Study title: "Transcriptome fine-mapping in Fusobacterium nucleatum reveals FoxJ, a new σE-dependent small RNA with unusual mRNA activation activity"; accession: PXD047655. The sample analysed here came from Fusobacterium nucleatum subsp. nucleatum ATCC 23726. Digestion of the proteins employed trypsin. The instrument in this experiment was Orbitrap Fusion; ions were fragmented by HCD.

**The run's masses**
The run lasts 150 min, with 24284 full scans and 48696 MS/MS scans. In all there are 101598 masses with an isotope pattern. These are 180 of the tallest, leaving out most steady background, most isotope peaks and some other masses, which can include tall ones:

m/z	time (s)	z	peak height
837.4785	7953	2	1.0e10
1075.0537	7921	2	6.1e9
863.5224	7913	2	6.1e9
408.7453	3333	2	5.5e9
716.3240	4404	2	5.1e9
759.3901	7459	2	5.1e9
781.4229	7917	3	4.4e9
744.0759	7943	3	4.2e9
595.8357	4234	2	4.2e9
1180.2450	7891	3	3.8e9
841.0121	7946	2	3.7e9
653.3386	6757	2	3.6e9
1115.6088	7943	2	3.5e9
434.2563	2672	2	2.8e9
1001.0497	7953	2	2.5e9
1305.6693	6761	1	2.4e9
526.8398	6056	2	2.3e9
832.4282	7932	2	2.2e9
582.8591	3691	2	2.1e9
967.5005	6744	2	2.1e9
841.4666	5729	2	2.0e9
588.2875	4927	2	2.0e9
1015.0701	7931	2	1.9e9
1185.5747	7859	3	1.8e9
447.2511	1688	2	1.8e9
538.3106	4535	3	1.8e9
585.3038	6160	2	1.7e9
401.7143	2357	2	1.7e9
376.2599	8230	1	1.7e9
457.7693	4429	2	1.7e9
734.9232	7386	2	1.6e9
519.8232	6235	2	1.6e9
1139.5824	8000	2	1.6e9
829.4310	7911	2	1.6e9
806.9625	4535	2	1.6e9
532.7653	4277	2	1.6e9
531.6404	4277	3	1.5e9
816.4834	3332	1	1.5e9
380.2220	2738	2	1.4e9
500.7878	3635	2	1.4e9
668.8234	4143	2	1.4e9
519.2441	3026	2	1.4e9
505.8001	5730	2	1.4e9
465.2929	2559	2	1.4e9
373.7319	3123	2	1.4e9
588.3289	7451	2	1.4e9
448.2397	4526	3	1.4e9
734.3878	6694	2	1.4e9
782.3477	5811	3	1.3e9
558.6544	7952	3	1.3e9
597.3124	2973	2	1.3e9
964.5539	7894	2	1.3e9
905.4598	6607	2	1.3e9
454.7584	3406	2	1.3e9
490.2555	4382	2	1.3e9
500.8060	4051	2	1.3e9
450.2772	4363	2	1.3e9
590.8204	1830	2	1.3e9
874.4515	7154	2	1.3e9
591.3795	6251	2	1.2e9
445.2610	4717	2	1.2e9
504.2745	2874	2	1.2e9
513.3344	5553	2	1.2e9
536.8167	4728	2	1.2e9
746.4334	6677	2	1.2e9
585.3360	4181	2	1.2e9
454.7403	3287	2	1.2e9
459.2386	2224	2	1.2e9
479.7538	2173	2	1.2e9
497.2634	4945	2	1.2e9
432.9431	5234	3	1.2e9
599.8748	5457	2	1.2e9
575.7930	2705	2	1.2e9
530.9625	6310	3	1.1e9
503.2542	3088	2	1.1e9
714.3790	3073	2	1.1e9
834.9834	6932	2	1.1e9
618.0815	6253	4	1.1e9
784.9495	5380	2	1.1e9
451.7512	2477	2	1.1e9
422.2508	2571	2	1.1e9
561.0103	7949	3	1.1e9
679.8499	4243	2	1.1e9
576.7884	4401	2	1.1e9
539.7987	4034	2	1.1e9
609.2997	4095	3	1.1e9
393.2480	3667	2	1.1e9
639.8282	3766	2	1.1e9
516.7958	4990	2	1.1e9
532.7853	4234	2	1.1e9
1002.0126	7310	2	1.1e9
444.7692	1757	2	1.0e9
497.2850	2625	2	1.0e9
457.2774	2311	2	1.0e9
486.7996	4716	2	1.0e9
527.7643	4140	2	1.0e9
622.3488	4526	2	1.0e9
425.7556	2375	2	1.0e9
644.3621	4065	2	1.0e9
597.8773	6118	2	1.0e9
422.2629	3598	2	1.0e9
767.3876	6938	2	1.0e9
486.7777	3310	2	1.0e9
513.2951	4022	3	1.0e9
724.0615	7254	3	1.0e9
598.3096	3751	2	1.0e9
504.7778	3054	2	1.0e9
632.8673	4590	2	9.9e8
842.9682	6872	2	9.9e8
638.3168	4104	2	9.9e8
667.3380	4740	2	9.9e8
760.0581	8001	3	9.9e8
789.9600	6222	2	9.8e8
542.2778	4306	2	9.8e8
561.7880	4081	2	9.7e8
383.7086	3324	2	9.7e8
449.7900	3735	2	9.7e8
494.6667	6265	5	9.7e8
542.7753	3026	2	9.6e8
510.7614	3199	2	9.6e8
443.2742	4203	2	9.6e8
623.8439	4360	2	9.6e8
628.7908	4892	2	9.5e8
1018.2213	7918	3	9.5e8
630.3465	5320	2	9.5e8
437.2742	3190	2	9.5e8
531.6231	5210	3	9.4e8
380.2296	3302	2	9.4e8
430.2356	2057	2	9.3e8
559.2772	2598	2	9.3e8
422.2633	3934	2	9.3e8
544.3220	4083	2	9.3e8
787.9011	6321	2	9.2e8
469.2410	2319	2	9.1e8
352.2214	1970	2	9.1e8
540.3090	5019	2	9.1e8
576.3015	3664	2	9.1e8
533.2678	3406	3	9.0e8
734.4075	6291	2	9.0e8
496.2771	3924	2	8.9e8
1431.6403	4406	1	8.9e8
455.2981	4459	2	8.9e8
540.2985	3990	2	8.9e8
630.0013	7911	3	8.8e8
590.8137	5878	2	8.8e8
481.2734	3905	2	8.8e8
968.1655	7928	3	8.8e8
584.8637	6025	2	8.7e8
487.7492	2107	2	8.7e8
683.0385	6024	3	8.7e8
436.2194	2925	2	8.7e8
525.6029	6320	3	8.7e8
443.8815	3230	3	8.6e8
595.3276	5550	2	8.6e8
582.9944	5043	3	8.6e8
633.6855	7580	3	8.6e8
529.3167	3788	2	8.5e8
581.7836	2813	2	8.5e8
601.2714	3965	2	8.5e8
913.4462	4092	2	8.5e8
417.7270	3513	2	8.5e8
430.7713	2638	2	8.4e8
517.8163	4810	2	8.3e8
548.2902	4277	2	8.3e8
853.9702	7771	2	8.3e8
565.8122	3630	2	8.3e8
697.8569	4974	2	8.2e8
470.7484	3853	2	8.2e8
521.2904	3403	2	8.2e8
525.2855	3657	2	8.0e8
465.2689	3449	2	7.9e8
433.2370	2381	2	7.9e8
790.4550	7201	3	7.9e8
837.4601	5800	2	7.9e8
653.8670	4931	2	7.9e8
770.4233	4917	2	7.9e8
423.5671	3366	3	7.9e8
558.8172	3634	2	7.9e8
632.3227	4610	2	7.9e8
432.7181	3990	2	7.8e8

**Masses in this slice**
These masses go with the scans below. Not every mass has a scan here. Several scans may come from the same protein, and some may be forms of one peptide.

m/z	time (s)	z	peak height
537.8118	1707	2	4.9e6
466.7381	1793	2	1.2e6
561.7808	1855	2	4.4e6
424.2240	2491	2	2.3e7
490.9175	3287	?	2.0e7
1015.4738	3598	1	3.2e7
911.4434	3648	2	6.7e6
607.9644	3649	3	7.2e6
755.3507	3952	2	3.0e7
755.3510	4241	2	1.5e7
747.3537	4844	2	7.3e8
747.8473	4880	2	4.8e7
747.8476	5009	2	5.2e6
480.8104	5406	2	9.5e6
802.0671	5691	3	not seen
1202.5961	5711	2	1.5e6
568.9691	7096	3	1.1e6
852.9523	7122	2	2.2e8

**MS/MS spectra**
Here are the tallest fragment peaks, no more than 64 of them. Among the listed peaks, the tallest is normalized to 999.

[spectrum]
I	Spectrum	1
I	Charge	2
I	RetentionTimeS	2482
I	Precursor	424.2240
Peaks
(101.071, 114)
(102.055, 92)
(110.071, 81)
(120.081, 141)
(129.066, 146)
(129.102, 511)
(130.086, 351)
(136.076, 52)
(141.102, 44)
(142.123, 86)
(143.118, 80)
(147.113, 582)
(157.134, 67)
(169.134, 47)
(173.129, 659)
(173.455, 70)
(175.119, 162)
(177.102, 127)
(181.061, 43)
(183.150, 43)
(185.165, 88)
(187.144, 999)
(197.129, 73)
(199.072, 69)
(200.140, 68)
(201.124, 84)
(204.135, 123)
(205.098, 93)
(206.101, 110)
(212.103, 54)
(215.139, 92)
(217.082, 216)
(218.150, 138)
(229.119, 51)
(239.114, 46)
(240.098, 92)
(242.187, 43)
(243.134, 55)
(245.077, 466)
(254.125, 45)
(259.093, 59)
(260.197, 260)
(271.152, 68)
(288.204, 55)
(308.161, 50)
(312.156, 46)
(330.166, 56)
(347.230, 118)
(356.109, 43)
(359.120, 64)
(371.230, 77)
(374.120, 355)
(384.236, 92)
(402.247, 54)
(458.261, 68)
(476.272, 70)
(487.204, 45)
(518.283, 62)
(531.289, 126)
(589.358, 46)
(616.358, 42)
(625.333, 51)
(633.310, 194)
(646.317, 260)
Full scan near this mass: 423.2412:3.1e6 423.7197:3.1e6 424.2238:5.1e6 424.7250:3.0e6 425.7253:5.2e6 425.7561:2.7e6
Candidate: TIDEEIK 0.75; DTLEELK 0.15
More than one sequence is compatible with the scan.
Annotated peaks (top candidate): a2 at 187.144, y1 at 147.113, y1-H2O at 129.102, internal DEE at 374.120, y1-NH3 at 130.086, y2 at 260.197, y5 at 633.310, b2 at 215.139, immonium E at 102.055, y3-H2O at 371.230, b2-H2O at 197.129, y4 at 518.283, b3 at 330.166, b3-H2O at 312.156, internal IDEE at 487.204, internal DEE-H2O at 356.109, y2-H2O at 242.187

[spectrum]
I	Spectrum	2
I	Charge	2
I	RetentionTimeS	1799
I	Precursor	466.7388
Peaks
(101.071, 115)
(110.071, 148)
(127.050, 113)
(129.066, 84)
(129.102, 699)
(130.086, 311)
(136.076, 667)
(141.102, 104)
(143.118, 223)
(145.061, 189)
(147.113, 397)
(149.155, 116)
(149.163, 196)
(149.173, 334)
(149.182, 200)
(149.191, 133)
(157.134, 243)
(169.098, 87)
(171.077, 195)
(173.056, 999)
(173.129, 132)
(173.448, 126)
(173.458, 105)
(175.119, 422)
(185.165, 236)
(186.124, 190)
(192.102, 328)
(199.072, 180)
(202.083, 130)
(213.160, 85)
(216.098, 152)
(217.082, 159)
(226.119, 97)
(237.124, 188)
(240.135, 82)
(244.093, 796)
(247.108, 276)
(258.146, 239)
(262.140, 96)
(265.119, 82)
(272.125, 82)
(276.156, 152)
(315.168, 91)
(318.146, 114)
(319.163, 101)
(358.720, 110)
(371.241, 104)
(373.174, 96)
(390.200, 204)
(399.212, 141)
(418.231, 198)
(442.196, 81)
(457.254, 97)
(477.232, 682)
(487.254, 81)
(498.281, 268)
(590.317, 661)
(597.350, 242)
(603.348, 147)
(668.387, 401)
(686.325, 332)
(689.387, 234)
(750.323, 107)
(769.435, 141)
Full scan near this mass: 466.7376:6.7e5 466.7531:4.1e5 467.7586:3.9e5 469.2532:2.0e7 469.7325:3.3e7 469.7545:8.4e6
Candidate: DGAVISNEK 0.99
Annotated peaks: b2 at 173.056, b3 at 244.093, y1-H2O at 129.102, y4 at 477.232, y5 at 590.317, y1 at 147.113, y1-NH3 at 130.086, y2-H2O at 258.146, y6 at 689.387, y3 at 390.200, a2 at 145.061, y2 at 276.156, a3 at 216.098, y3-NH3 at 373.174, internal ISN at 315.168

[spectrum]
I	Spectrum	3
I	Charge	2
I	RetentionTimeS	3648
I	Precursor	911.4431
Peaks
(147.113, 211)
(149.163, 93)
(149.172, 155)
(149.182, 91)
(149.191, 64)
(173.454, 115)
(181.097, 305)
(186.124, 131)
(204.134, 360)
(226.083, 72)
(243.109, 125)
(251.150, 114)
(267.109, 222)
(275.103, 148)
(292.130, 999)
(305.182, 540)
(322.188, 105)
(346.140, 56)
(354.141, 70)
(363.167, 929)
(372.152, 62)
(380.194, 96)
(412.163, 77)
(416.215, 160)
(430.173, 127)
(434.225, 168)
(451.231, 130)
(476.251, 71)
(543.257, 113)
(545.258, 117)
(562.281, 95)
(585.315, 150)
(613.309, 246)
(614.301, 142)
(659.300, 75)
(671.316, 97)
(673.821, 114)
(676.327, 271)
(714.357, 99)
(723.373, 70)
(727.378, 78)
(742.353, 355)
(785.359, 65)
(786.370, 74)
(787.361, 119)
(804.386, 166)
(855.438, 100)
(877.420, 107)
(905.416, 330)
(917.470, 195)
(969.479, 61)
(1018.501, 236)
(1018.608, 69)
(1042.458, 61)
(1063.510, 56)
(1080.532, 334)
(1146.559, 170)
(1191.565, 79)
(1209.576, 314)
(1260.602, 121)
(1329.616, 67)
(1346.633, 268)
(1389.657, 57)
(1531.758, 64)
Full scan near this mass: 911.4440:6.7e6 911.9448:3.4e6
Candidate: YQALHEYLQNQETGK 0.99
Annotated peaks: b2 at 292.130, b3 at 363.167, y3 at 305.182, y2 at 204.134, b6 at 742.353, y9 at 1080.532, b7 at 905.416, y10 at 1209.576, y6 at 676.327, y11 at 1346.633, b5 at 613.309, b8 at 1018.501, internal HE at 267.109, y1 at 147.113, y8 at 917.470, b9 at 1146.559, y4 at 434.225, y7 at 804.386, y4-H2O at 416.215, a5 at 585.315, b2-NH3 at 275.103, y2-H2O at 186.124, internal ALHE at 451.231, internal HEY at 430.173, internal QN at 243.109, b10 at 1260.602, y7-NH3 at 787.361, y5-NH3 at 545.258, internal LH at 251.150, y11²⁺ at 673.821, internal LHEY at 543.257, a7 at 877.420, internal ALH at 322.188, a6 at 714.357, internal LHE at 380.194, y5 at 562.281, y10-H2O at 1191.565, internal HEY-H2O at 412.163, y6-NH3 at 659.300, y7-H2O at 786.370, b4 at 476.251, internal NQE-H2O at 354.141, y11-NH3 at 1329.616, internal NQE at 372.152, b3-NH3 at 346.140, y9-NH3 at 1063.510

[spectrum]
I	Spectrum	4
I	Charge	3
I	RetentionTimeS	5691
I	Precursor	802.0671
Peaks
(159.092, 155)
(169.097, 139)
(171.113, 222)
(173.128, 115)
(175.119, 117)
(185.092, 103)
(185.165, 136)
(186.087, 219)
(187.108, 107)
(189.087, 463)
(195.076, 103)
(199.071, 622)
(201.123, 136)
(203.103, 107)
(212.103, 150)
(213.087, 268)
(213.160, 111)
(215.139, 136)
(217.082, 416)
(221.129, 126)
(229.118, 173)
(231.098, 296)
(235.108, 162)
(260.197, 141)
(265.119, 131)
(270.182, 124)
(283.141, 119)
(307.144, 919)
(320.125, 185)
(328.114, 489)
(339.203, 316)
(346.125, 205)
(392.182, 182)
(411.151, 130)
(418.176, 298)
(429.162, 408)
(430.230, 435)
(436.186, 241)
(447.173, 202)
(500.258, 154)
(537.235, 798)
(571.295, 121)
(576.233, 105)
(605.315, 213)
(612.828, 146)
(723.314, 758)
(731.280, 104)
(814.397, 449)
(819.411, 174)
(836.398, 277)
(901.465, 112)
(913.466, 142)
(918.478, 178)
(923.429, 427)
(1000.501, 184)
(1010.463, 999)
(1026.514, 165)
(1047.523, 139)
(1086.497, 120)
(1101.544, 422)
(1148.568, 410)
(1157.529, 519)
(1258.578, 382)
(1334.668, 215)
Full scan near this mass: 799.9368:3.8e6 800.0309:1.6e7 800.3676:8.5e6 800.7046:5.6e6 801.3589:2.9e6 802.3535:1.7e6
Candidate: ANPAPPVGPALGQHGVNIMEFC(+57.02)K 0.55
Annotated peaks: y2 at 307.144, y7-H2O at 923.429, y21-NH3²⁺ at 1101.544, b2 at 186.087, b3 at 283.141

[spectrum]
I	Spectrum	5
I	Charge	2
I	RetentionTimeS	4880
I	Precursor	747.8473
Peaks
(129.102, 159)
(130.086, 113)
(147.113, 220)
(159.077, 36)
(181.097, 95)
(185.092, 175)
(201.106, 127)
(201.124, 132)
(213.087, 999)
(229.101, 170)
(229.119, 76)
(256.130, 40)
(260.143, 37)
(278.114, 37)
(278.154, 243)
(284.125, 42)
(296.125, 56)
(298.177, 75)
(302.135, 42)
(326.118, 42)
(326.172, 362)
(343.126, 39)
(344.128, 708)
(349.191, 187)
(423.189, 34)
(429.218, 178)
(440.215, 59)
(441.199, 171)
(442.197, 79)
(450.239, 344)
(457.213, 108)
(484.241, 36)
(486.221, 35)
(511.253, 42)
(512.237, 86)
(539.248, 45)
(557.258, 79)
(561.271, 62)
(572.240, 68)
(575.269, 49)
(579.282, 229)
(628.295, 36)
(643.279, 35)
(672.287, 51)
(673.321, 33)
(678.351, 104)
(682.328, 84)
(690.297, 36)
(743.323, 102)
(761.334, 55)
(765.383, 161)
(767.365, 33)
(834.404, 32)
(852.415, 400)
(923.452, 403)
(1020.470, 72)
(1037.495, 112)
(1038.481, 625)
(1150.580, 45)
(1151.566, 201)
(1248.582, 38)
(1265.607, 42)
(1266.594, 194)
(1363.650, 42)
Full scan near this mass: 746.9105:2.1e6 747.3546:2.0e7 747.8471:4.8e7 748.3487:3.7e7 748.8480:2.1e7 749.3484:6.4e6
Candidate: MPDLN(+0.98)ASSVETAMK 0.99
Annotated peaks: internal PD at 213.087, b3 at 344.128, y10 at 1038.481, y9 at 923.452, y8 at 852.415, internal PDL at 326.172, y4 at 450.239, y2 at 278.154, y5 at 579.282, y1 at 147.113, y11 at 1151.566, y12 at 1266.594, y3 at 349.191, a4 at 429.218, internal PD-CO at 185.092, internal PDLN(+0.98) at 441.199, b2 at 229.101, y7 at 765.383, y1-H2O at 129.102, internal DL-CO at 201.124, a2 at 201.106, y1-NH3 at 130.086, b4 at 457.213, y6 at 678.351, internal PDLN(+0.98)A at 512.237, y13²⁺ at 682.328, internal DL at 229.119, y10-H2O at 1020.470, b5 at 572.240, y5-H2O at 561.271, y13 at 1363.650, b3-H2O at 326.118, internal ETA-H2O at 284.125, internal ETA at 302.135, y12-H2O at 1248.582, y2-H2O at 260.143, internal AS at 159.077, b6 at 643.279, y13-H2O²⁺ at 673.321, y8-H2O at 834.404

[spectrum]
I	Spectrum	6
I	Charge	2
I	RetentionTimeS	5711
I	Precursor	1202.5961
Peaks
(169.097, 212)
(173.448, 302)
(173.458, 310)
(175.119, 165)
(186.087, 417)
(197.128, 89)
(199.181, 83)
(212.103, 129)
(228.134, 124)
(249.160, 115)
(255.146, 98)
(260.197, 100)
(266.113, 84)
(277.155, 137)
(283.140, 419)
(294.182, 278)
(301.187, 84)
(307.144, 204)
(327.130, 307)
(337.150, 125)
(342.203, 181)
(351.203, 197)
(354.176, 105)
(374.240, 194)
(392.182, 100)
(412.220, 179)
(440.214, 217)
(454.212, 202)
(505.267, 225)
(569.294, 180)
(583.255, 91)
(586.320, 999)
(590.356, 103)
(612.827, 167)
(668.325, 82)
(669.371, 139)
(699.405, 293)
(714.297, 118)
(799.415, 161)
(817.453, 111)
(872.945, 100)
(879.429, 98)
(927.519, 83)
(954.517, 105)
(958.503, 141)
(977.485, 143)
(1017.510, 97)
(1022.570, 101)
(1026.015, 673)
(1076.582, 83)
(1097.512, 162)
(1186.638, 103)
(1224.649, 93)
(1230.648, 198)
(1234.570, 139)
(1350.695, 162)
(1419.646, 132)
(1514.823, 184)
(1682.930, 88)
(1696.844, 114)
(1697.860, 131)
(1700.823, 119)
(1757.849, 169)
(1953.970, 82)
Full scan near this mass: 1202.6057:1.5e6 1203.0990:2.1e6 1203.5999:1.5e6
Candidate: ANPAPPVGPALGQHGVNIMEFC(+57.02)K 0.99
Annotated peaks: y19²⁺ at 1026.015, b3 at 283.140, b2 at 186.087, internal PPV at 294.182, y2 at 307.144, y3 at 454.212, internal PPVG at 351.203, y16 at 1757.849, y9 at 1097.512, y18²⁺ at 977.485, y10 at 1234.570, y12 at 1419.646, b4-NH3 at 337.150, y15 at 1700.823, y5 at 714.297, b4 at 354.176, y16²⁺ at 879.429, a3 at 255.146, y19-NH3²⁺ at 1017.510, y4 at 583.255, b3-NH3 at 266.113, y18 at 1953.970

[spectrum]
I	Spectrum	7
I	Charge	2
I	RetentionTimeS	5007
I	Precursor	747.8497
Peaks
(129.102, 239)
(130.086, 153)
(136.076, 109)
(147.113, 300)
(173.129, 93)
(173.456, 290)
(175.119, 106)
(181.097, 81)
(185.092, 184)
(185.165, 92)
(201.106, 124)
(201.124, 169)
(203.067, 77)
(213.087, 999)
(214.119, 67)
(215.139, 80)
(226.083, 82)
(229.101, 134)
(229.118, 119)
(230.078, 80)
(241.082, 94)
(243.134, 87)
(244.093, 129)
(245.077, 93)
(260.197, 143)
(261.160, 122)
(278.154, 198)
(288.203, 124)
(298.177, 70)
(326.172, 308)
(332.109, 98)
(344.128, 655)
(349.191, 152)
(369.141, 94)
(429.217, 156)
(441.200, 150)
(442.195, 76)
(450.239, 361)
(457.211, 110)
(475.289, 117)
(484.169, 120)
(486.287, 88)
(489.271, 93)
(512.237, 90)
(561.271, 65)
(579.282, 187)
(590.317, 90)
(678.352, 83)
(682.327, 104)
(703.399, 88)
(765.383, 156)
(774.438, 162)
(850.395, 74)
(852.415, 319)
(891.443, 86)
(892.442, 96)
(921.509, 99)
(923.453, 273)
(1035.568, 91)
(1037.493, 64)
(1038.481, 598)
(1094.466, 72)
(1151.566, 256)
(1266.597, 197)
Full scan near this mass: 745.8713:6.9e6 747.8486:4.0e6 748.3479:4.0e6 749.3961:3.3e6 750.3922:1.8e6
Same precursor as scan 5, but 2 min later. The peaks in common include scan 5's y6, y7, y8, y9, y10, y11, y12 and y13²⁺.
Candidate: MPDLN(+0.98)ASSVETAMK 0.99
Annotated peaks: internal PD at 213.087, b3 at 344.128, y10 at 1038.481, y4 at 450.239, y8 at 852.415, internal PDL at 326.172, y1 at 147.113, y9 at 923.453, y11 at 1151.566, y1-H2O at 129.102, y2 at 278.154, y12 at 1266.597, y5 at 579.282, internal PD-CO at 185.092, internal DL-CO at 201.124, y7 at 765.383, a4 at 429.217, y1-NH3 at 130.086, y3 at 349.191, internal PDLN(+0.98) at 441.200, b2 at 229.101, a2 at 201.106, internal DL at 229.118, b4 at 457.211, y13²⁺ at 682.327, internal PDLN(+0.98)A at 512.237, y6 at 678.352, y5-H2O at 561.271

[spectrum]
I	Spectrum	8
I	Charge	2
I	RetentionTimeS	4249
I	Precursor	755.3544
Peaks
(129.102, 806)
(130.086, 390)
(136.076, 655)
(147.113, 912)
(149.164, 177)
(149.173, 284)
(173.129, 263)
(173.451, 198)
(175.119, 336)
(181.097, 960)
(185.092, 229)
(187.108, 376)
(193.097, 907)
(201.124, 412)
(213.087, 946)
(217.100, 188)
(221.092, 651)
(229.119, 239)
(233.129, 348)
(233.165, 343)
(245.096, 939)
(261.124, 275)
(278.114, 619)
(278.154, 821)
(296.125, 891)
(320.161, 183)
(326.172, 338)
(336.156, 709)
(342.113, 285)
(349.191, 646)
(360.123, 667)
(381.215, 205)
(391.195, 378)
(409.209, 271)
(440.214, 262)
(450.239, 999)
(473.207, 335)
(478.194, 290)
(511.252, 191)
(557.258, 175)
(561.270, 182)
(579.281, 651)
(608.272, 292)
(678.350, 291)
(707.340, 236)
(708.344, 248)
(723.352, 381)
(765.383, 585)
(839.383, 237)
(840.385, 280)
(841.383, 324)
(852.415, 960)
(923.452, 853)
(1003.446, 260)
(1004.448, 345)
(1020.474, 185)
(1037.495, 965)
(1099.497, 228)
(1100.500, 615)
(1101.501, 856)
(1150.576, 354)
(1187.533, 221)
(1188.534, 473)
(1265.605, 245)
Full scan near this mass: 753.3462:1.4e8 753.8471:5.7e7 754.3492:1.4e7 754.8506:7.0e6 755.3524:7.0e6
Relative to scan 7, the neutral mass is about 15.01 Da heavier. Recurring here: scan 7's y2, y3, y4, y5, y6, y7, y8 and y9.
Candidate: M(+15.99)PDLNASSVETAMK 0.90
Annotated peaks: y4 at 450.239, y10 at 1037.495, b2-CH4SO at 181.097, y8 at 852.415, b2 at 245.096, y1 at 147.113, b3-CH4SO at 296.125, y9 at 923.452, y2 at 278.154, y1-H2O at 129.102, b3 at 360.123, y5 at 579.281, y3 at 349.191, y7 at 765.383, y1-NH3 at 130.086, precursor-CH4SO²⁺ at 723.352, y11 at 1150.576, internal PDL at 326.172, b4 at 473.207, y6 at 678.350, b3-H2O at 342.113, y2-NH3 at 261.124, b4-CH4SO at 409.209, internal PDLN at 440.214, y12 at 1265.605, internal PDLNA at 511.252, a2 at 217.100, y10-NH3 at 1020.474, y5-H2O at 561.270

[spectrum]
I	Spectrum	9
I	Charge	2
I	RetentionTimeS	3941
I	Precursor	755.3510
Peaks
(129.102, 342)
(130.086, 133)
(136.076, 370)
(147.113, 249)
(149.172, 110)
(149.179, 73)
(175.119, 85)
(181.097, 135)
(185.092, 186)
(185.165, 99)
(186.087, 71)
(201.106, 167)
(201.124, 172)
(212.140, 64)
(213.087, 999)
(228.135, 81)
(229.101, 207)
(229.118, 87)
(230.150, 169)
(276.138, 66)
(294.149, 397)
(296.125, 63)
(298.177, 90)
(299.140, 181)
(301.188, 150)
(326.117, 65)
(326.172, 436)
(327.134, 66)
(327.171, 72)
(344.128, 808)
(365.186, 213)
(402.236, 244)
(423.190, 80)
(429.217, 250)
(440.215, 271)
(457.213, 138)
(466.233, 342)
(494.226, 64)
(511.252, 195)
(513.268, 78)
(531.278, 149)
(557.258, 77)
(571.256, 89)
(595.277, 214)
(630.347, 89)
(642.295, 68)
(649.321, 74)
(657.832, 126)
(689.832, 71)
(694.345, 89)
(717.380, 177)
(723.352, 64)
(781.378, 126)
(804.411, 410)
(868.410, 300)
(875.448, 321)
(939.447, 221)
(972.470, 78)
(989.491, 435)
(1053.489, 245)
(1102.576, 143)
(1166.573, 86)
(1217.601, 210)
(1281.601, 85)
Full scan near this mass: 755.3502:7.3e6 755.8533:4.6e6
Relative to scan 7, this peptide measures about 15.00 Da heavier. The peaks in common include that scan's b2, b3, b4 and y1. Moved by the same mass, divided by the ion's charge: that scan's y10 to 1053.489, y11 to 1166.573, y12 to 1281.601, y13²⁺ to 689.832.
Candidate: MPDLNASSVETAM(+15.99)K 0.99
Annotated peaks: b3 at 344.128, internal PDL at 326.172, y10-CH4SO at 989.491, y8-CH4SO at 804.411, y2 at 294.149, y1-H2O at 129.102, y4 at 466.233, y9-CH4SO at 875.448, y8 at 868.410, internal PDLN at 440.215, a4 at 429.217, y1 at 147.113, y10 at 1053.489, y4-CH4SO at 402.236, y9 at 939.447, y5 at 595.277, y3 at 365.186, y12-CH4SO at 1217.601, b2 at 229.101, internal PDLNA at 511.252, y7-CH4SO at 717.380, y2-CH4SO at 230.150, a2 at 201.106, y3-CH4SO at 301.188, y5-CH4SO at 531.278, y11-CH4SO at 1102.576, b4 at 457.213, y1-NH3 at 130.086, y13-CH4SO²⁺ at 657.832, y7 at 781.378, y6-CH4SO at 630.347, y6 at 694.345, b5 at 571.256, y11 at 1166.573, y12 at 1281.601, y13²⁺ at 689.832, b6 at 642.295, y2-H2O at 276.138, b3-H2O at 326.117, precursor-CH4SO²⁺ at 723.352

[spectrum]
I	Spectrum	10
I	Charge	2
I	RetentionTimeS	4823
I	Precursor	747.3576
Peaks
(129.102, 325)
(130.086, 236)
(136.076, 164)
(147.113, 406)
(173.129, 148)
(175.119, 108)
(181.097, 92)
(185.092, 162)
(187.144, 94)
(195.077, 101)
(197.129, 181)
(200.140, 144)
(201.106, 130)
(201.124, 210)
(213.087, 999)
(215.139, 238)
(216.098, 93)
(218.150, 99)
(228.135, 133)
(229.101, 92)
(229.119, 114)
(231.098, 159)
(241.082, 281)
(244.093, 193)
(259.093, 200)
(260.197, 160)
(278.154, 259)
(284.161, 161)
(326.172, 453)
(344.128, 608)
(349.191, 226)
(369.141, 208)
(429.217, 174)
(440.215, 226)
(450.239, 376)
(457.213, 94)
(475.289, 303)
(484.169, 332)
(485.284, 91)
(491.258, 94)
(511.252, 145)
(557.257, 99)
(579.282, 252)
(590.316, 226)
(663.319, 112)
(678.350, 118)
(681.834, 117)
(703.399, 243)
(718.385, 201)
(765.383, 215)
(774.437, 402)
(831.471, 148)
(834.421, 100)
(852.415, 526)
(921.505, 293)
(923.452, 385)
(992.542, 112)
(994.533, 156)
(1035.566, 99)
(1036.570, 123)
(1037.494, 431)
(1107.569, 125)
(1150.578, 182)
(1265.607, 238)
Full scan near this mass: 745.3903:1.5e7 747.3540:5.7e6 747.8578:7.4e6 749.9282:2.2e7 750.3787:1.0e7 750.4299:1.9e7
Relative to scan 5, the neutral mass is about 0.98 Da lighter. Shared peaks include that scan's y2, y3, y4, y5, y6, y7, y8 and y9. Moved by the same mass, divided by the ion's charge: that scan's y10 to 1037.494, y11 to 1150.578, y12 to 1265.607, y13²⁺ to 681.834.
Candidate: MPDLNASSVETAMK 0.90
Annotated peaks: b3 at 344.128, y8 at 852.415, internal PDL at 326.172, y10 at 1037.494, y1 at 147.113, y9 at 923.452, y4 at 450.239, y1-H2O at 129.102, y2 at 278.154, y5 at 579.282, y12 at 1265.607, y1-NH3 at 130.086, y3 at 349.191, internal PDLN at 440.215, y7 at 765.383, y11 at 1150.578, a4 at 429.217, internal PDLNA at 511.252, a2 at 201.106, y6 at 678.350, y13²⁺ at 681.834, b4 at 457.213, b2 at 229.101

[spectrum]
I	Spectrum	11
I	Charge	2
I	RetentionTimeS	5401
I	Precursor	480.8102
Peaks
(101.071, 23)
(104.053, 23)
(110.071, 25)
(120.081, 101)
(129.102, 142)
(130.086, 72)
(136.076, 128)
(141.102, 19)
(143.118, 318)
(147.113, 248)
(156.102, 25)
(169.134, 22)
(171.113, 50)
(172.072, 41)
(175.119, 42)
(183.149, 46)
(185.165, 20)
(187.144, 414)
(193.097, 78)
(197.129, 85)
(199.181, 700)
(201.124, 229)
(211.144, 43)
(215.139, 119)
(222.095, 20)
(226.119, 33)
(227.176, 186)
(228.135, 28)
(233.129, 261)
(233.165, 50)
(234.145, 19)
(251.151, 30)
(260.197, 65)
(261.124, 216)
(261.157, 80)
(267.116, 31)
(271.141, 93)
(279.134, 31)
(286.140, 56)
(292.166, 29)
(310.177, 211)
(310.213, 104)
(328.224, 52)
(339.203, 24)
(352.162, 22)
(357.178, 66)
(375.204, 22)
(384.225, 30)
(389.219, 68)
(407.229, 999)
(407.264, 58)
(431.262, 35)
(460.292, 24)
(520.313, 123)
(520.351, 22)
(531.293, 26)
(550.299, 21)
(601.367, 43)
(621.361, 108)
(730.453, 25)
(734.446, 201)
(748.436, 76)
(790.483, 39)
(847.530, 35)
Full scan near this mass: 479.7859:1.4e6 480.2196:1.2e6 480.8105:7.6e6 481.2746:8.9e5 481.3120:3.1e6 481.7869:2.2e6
Candidate: IIITLPYK 0.99
Annotated peaks: y3 at 407.229, a2 at 199.181, internal IT-CO at 187.144, internal PY-CO at 233.129, y1 at 147.113, internal PY at 261.124, y2 at 310.177, y6 at 734.446, b2 at 227.176, y1-H2O at 129.102, immonium Y at 136.076, y4 at 520.313, internal IT at 215.139, y5 at 621.361, internal IIT-H2O at 310.213, internal IT-H2O at 197.129, y1-NH3 at 130.086, y3-H2O at 389.219, internal IIT at 328.224, internal LP-CO at 183.149, internal LP at 211.144, y7 at 847.530, y2-H2O at 292.166

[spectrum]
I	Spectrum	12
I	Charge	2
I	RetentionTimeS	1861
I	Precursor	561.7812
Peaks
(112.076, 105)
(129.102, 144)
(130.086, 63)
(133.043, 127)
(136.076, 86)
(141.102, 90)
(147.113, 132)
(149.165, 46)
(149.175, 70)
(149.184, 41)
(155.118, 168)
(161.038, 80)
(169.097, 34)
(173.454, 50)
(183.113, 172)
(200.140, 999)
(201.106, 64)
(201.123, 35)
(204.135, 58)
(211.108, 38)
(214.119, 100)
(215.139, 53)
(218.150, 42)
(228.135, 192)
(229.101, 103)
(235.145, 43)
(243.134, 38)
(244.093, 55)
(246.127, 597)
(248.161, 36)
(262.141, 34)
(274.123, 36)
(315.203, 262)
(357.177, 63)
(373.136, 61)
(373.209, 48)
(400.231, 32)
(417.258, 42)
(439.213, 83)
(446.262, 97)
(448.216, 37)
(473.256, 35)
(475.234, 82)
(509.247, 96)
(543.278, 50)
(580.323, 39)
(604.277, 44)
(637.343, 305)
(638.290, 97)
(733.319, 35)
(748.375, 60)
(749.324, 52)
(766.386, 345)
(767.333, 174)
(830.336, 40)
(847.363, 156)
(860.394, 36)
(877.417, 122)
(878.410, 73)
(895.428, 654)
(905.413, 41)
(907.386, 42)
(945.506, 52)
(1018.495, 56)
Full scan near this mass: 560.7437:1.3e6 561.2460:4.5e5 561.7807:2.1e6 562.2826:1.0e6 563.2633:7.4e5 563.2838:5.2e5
Candidate: NIEEGYNRK 0.99
Annotated peaks: a2 at 200.140, y7 at 895.428, y6 at 766.386, y5 at 637.343, b2 at 228.135, y1-H2O at 129.102, y1 at 147.113, y7-H2O at 877.417, immonium Y at 136.076, y7-H2O²⁺ at 439.213, y7-NH3 at 878.410, y1-NH3 at 130.086, b3 at 357.177, y6-H2O at 748.375, internal IE-CO at 215.139, y3 at 417.258, y4 at 580.323, b2-NH3 at 211.108, internal IE at 243.134, y7²⁺ at 448.216, y3-NH3 at 400.231
Likely interfering peptide: C(+57.02)INEEC(+57.02)PAK (2+), giving y2 at 218.150, b2 at 274.123, y3 at 315.203, y4 at 475.234, y5 at 604.277, y6 at 733.319, y7 at 847.363

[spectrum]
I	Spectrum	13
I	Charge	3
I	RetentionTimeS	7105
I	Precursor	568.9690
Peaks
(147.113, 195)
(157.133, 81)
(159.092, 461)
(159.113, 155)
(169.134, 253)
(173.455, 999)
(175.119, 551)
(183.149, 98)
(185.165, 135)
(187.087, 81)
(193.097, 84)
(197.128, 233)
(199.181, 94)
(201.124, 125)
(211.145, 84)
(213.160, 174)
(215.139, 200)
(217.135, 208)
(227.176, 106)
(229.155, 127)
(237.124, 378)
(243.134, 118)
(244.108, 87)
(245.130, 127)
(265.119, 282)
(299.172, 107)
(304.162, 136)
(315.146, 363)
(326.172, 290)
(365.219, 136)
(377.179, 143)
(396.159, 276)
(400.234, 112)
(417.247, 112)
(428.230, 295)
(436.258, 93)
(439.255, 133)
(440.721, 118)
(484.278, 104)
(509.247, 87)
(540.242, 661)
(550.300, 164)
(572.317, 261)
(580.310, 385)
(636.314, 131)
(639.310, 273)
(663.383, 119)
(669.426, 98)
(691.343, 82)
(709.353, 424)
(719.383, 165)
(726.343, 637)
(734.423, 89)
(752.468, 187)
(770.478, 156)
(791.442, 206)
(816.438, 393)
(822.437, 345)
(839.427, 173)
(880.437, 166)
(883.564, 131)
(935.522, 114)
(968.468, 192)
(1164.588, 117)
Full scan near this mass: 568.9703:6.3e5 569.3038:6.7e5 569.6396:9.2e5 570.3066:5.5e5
Candidate: AGWIIPVEISVYSDR 0.99
Annotated peaks: y4 at 540.242, y6 at 726.343, y1 at 175.119, immonium W at 159.092, b3 at 315.146, b4 at 428.230, internal PVE at 326.172, y5 at 639.310, y8 at 968.468, y7 at 839.427, y3 at 377.179, internal IPVE at 439.255, y10 at 1164.588, a4 at 400.234
Likely interfering peptide: KLGVTGLTLIEYLER (3+), giving y2 at 304.162, y3 at 417.247, y4 at 580.310, b7 at 669.426, y5 at 709.353, b8 at 770.478, y6 at 822.437, b9 at 883.564, y7 at 935.522

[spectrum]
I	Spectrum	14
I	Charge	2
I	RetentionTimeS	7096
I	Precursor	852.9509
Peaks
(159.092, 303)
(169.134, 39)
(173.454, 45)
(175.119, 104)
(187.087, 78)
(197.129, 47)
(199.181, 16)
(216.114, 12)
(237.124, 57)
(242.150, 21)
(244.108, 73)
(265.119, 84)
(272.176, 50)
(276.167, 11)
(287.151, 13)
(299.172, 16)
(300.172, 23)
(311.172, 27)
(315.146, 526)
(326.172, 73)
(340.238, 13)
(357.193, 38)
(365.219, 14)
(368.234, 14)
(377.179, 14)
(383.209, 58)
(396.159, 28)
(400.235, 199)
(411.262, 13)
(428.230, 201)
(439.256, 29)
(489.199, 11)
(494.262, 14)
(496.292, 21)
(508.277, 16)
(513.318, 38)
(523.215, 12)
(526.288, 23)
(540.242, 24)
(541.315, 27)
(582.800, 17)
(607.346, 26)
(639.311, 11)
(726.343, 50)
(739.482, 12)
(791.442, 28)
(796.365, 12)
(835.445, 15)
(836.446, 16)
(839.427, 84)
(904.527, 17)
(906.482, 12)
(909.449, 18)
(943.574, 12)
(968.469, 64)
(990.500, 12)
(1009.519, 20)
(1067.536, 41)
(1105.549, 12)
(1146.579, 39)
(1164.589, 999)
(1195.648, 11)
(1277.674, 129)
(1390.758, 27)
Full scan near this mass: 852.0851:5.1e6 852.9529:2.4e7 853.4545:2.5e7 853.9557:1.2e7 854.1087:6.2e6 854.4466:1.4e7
Same neutral mass as scan 13, at another charge and at about the same time. The peaks in common include that scan's y1, y3, y4, y5, y6, y7, y8 and y10.
Candidate: AGWIIPVEISVYSDR 0.99
Annotated peaks: y10 at 1164.589, b3 at 315.146, immonium W at 159.092, b4 at 428.230, a4 at 400.235, y11 at 1277.674, y1 at 175.119, y7 at 839.427, internal PVE at 326.172, internal GW at 244.108, y8 at 968.469, internal WI-CO at 272.176, y6 at 726.343, internal PV at 197.129, y9 at 1067.536, y10-H2O at 1146.579, internal PV-CO at 169.134, a5 at 513.318, internal GWI at 357.193, internal IPVE at 439.256, y12 at 1390.758, b5 at 541.315, y4 at 540.242, internal WI at 300.172, internal PVEIS at 526.288, y10²⁺ at 582.800, y3 at 377.179, a3 at 287.151, internal GW-CO at 216.114, y4-NH3 at 523.215, y5 at 639.311

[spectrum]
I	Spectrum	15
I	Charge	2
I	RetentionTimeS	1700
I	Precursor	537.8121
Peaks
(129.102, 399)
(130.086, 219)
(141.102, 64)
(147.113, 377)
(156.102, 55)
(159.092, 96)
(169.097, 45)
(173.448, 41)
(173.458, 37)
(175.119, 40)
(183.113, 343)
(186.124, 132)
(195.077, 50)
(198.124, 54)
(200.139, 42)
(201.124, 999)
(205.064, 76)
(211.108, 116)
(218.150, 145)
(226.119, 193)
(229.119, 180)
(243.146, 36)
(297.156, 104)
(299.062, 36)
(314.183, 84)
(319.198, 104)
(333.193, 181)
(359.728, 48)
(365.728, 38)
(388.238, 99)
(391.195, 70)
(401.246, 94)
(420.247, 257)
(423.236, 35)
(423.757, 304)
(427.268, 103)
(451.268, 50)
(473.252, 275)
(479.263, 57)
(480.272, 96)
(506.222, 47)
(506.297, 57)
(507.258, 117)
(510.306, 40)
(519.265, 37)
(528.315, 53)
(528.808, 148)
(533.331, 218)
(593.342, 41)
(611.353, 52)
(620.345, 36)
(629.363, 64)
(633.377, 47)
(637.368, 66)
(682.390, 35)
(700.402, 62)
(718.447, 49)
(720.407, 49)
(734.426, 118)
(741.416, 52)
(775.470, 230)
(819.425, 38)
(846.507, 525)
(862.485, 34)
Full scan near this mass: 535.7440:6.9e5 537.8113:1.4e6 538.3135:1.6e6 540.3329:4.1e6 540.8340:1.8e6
Candidate: EVAGK(+57.02)ITTAK 0.90
Annotated peaks: a2 at 201.124, y8 at 846.507, y1-H2O at 129.102, y1 at 147.113, y8²⁺ at 423.757, y4 at 420.247, y7 at 775.470, y1-NH3 at 130.086, y5 at 533.331, b2 at 229.119, precursor-H2O²⁺ at 528.808, y2 at 218.150, b2-H2O at 211.108, y3 at 319.198, internal AGK(+57.02)I at 427.268, y7²⁺ at 388.238, internal AGK(+57.02) at 314.183, b6-H2O at 637.368, y6 at 718.447, y6²⁺ at 359.728, y2-H2O at 200.139, internal GK(+57.02) at 243.146

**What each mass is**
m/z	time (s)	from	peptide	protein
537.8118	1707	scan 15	EVAGK(+57.02)ITTAK	rplK
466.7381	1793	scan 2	DGAVISNEK	ATPase/histidine kinase/DNA gyrase B/HSP90 domain protein (D5RC37)
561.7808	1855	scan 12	NIEEGYNRK	ATPase/histidine kinase/DNA gyrase B/HSP90 domain protein (D5RC37)
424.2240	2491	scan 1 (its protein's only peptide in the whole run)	TIDEEIK (uncertain)	Positive regulator of sigma(E), RseC/MucC (D5RC08), if the peptide is right (rests on one peptide)
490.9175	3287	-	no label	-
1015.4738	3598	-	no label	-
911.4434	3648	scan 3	YQALHEYLQNQETGK	ATPase/histidine kinase/DNA gyrase B/HSP90 domain protein (D5RC37)
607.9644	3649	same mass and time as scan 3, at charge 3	YQALHEYLQNQETGK	ATPase/histidine kinase/DNA gyrase B/HSP90 domain protein (D5RC37)
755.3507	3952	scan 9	MPDLNASSVETAM(+15.99)K	rplK
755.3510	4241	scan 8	M(+15.99)PDLNASSVETAMK	rplK
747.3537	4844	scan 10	MPDLNASSVETAMK	rplK
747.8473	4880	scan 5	MPDLN(+0.98)ASSVETAMK	rplK
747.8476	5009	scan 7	MPDLN(+0.98)ASSVETAMK	rplK
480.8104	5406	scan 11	IIITLPYK	ATPase/histidine kinase/DNA gyrase B/HSP90 domain protein (D5RC37)
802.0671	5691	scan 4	ANPAPPVGPALGQHGVNIMEFC(+57.02)K (uncertain)	rplK, if the peptide is right
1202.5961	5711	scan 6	ANPAPPVGPALGQHGVNIMEFC(+57.02)K	rplK
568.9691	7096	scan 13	AGWIIPVEISVYSDR	rplK
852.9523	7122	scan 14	AGWIIPVEISVYSDR	rplK

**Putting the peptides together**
- Scans 2, 3, 11 and 12: 4 peptides of ATPase/histidine kinase/DNA gyrase B/HSP90 domain protein (HMPREF0397_0772, D5RC37). These scans cover residues 116-124, 192-206, 240-248 and 545-552 of its 552 residues.
- Scans 5, 6, 7, 8, 9, 10, 13, 14 and 15: 4 peptides of Large ribosomal subunit protein uL11 (rplK, Q8RHI2). These scans cover residues 18-40, 50-64, 95-104 and 113-126 of its 141 residues. Scan 4 may belong here too.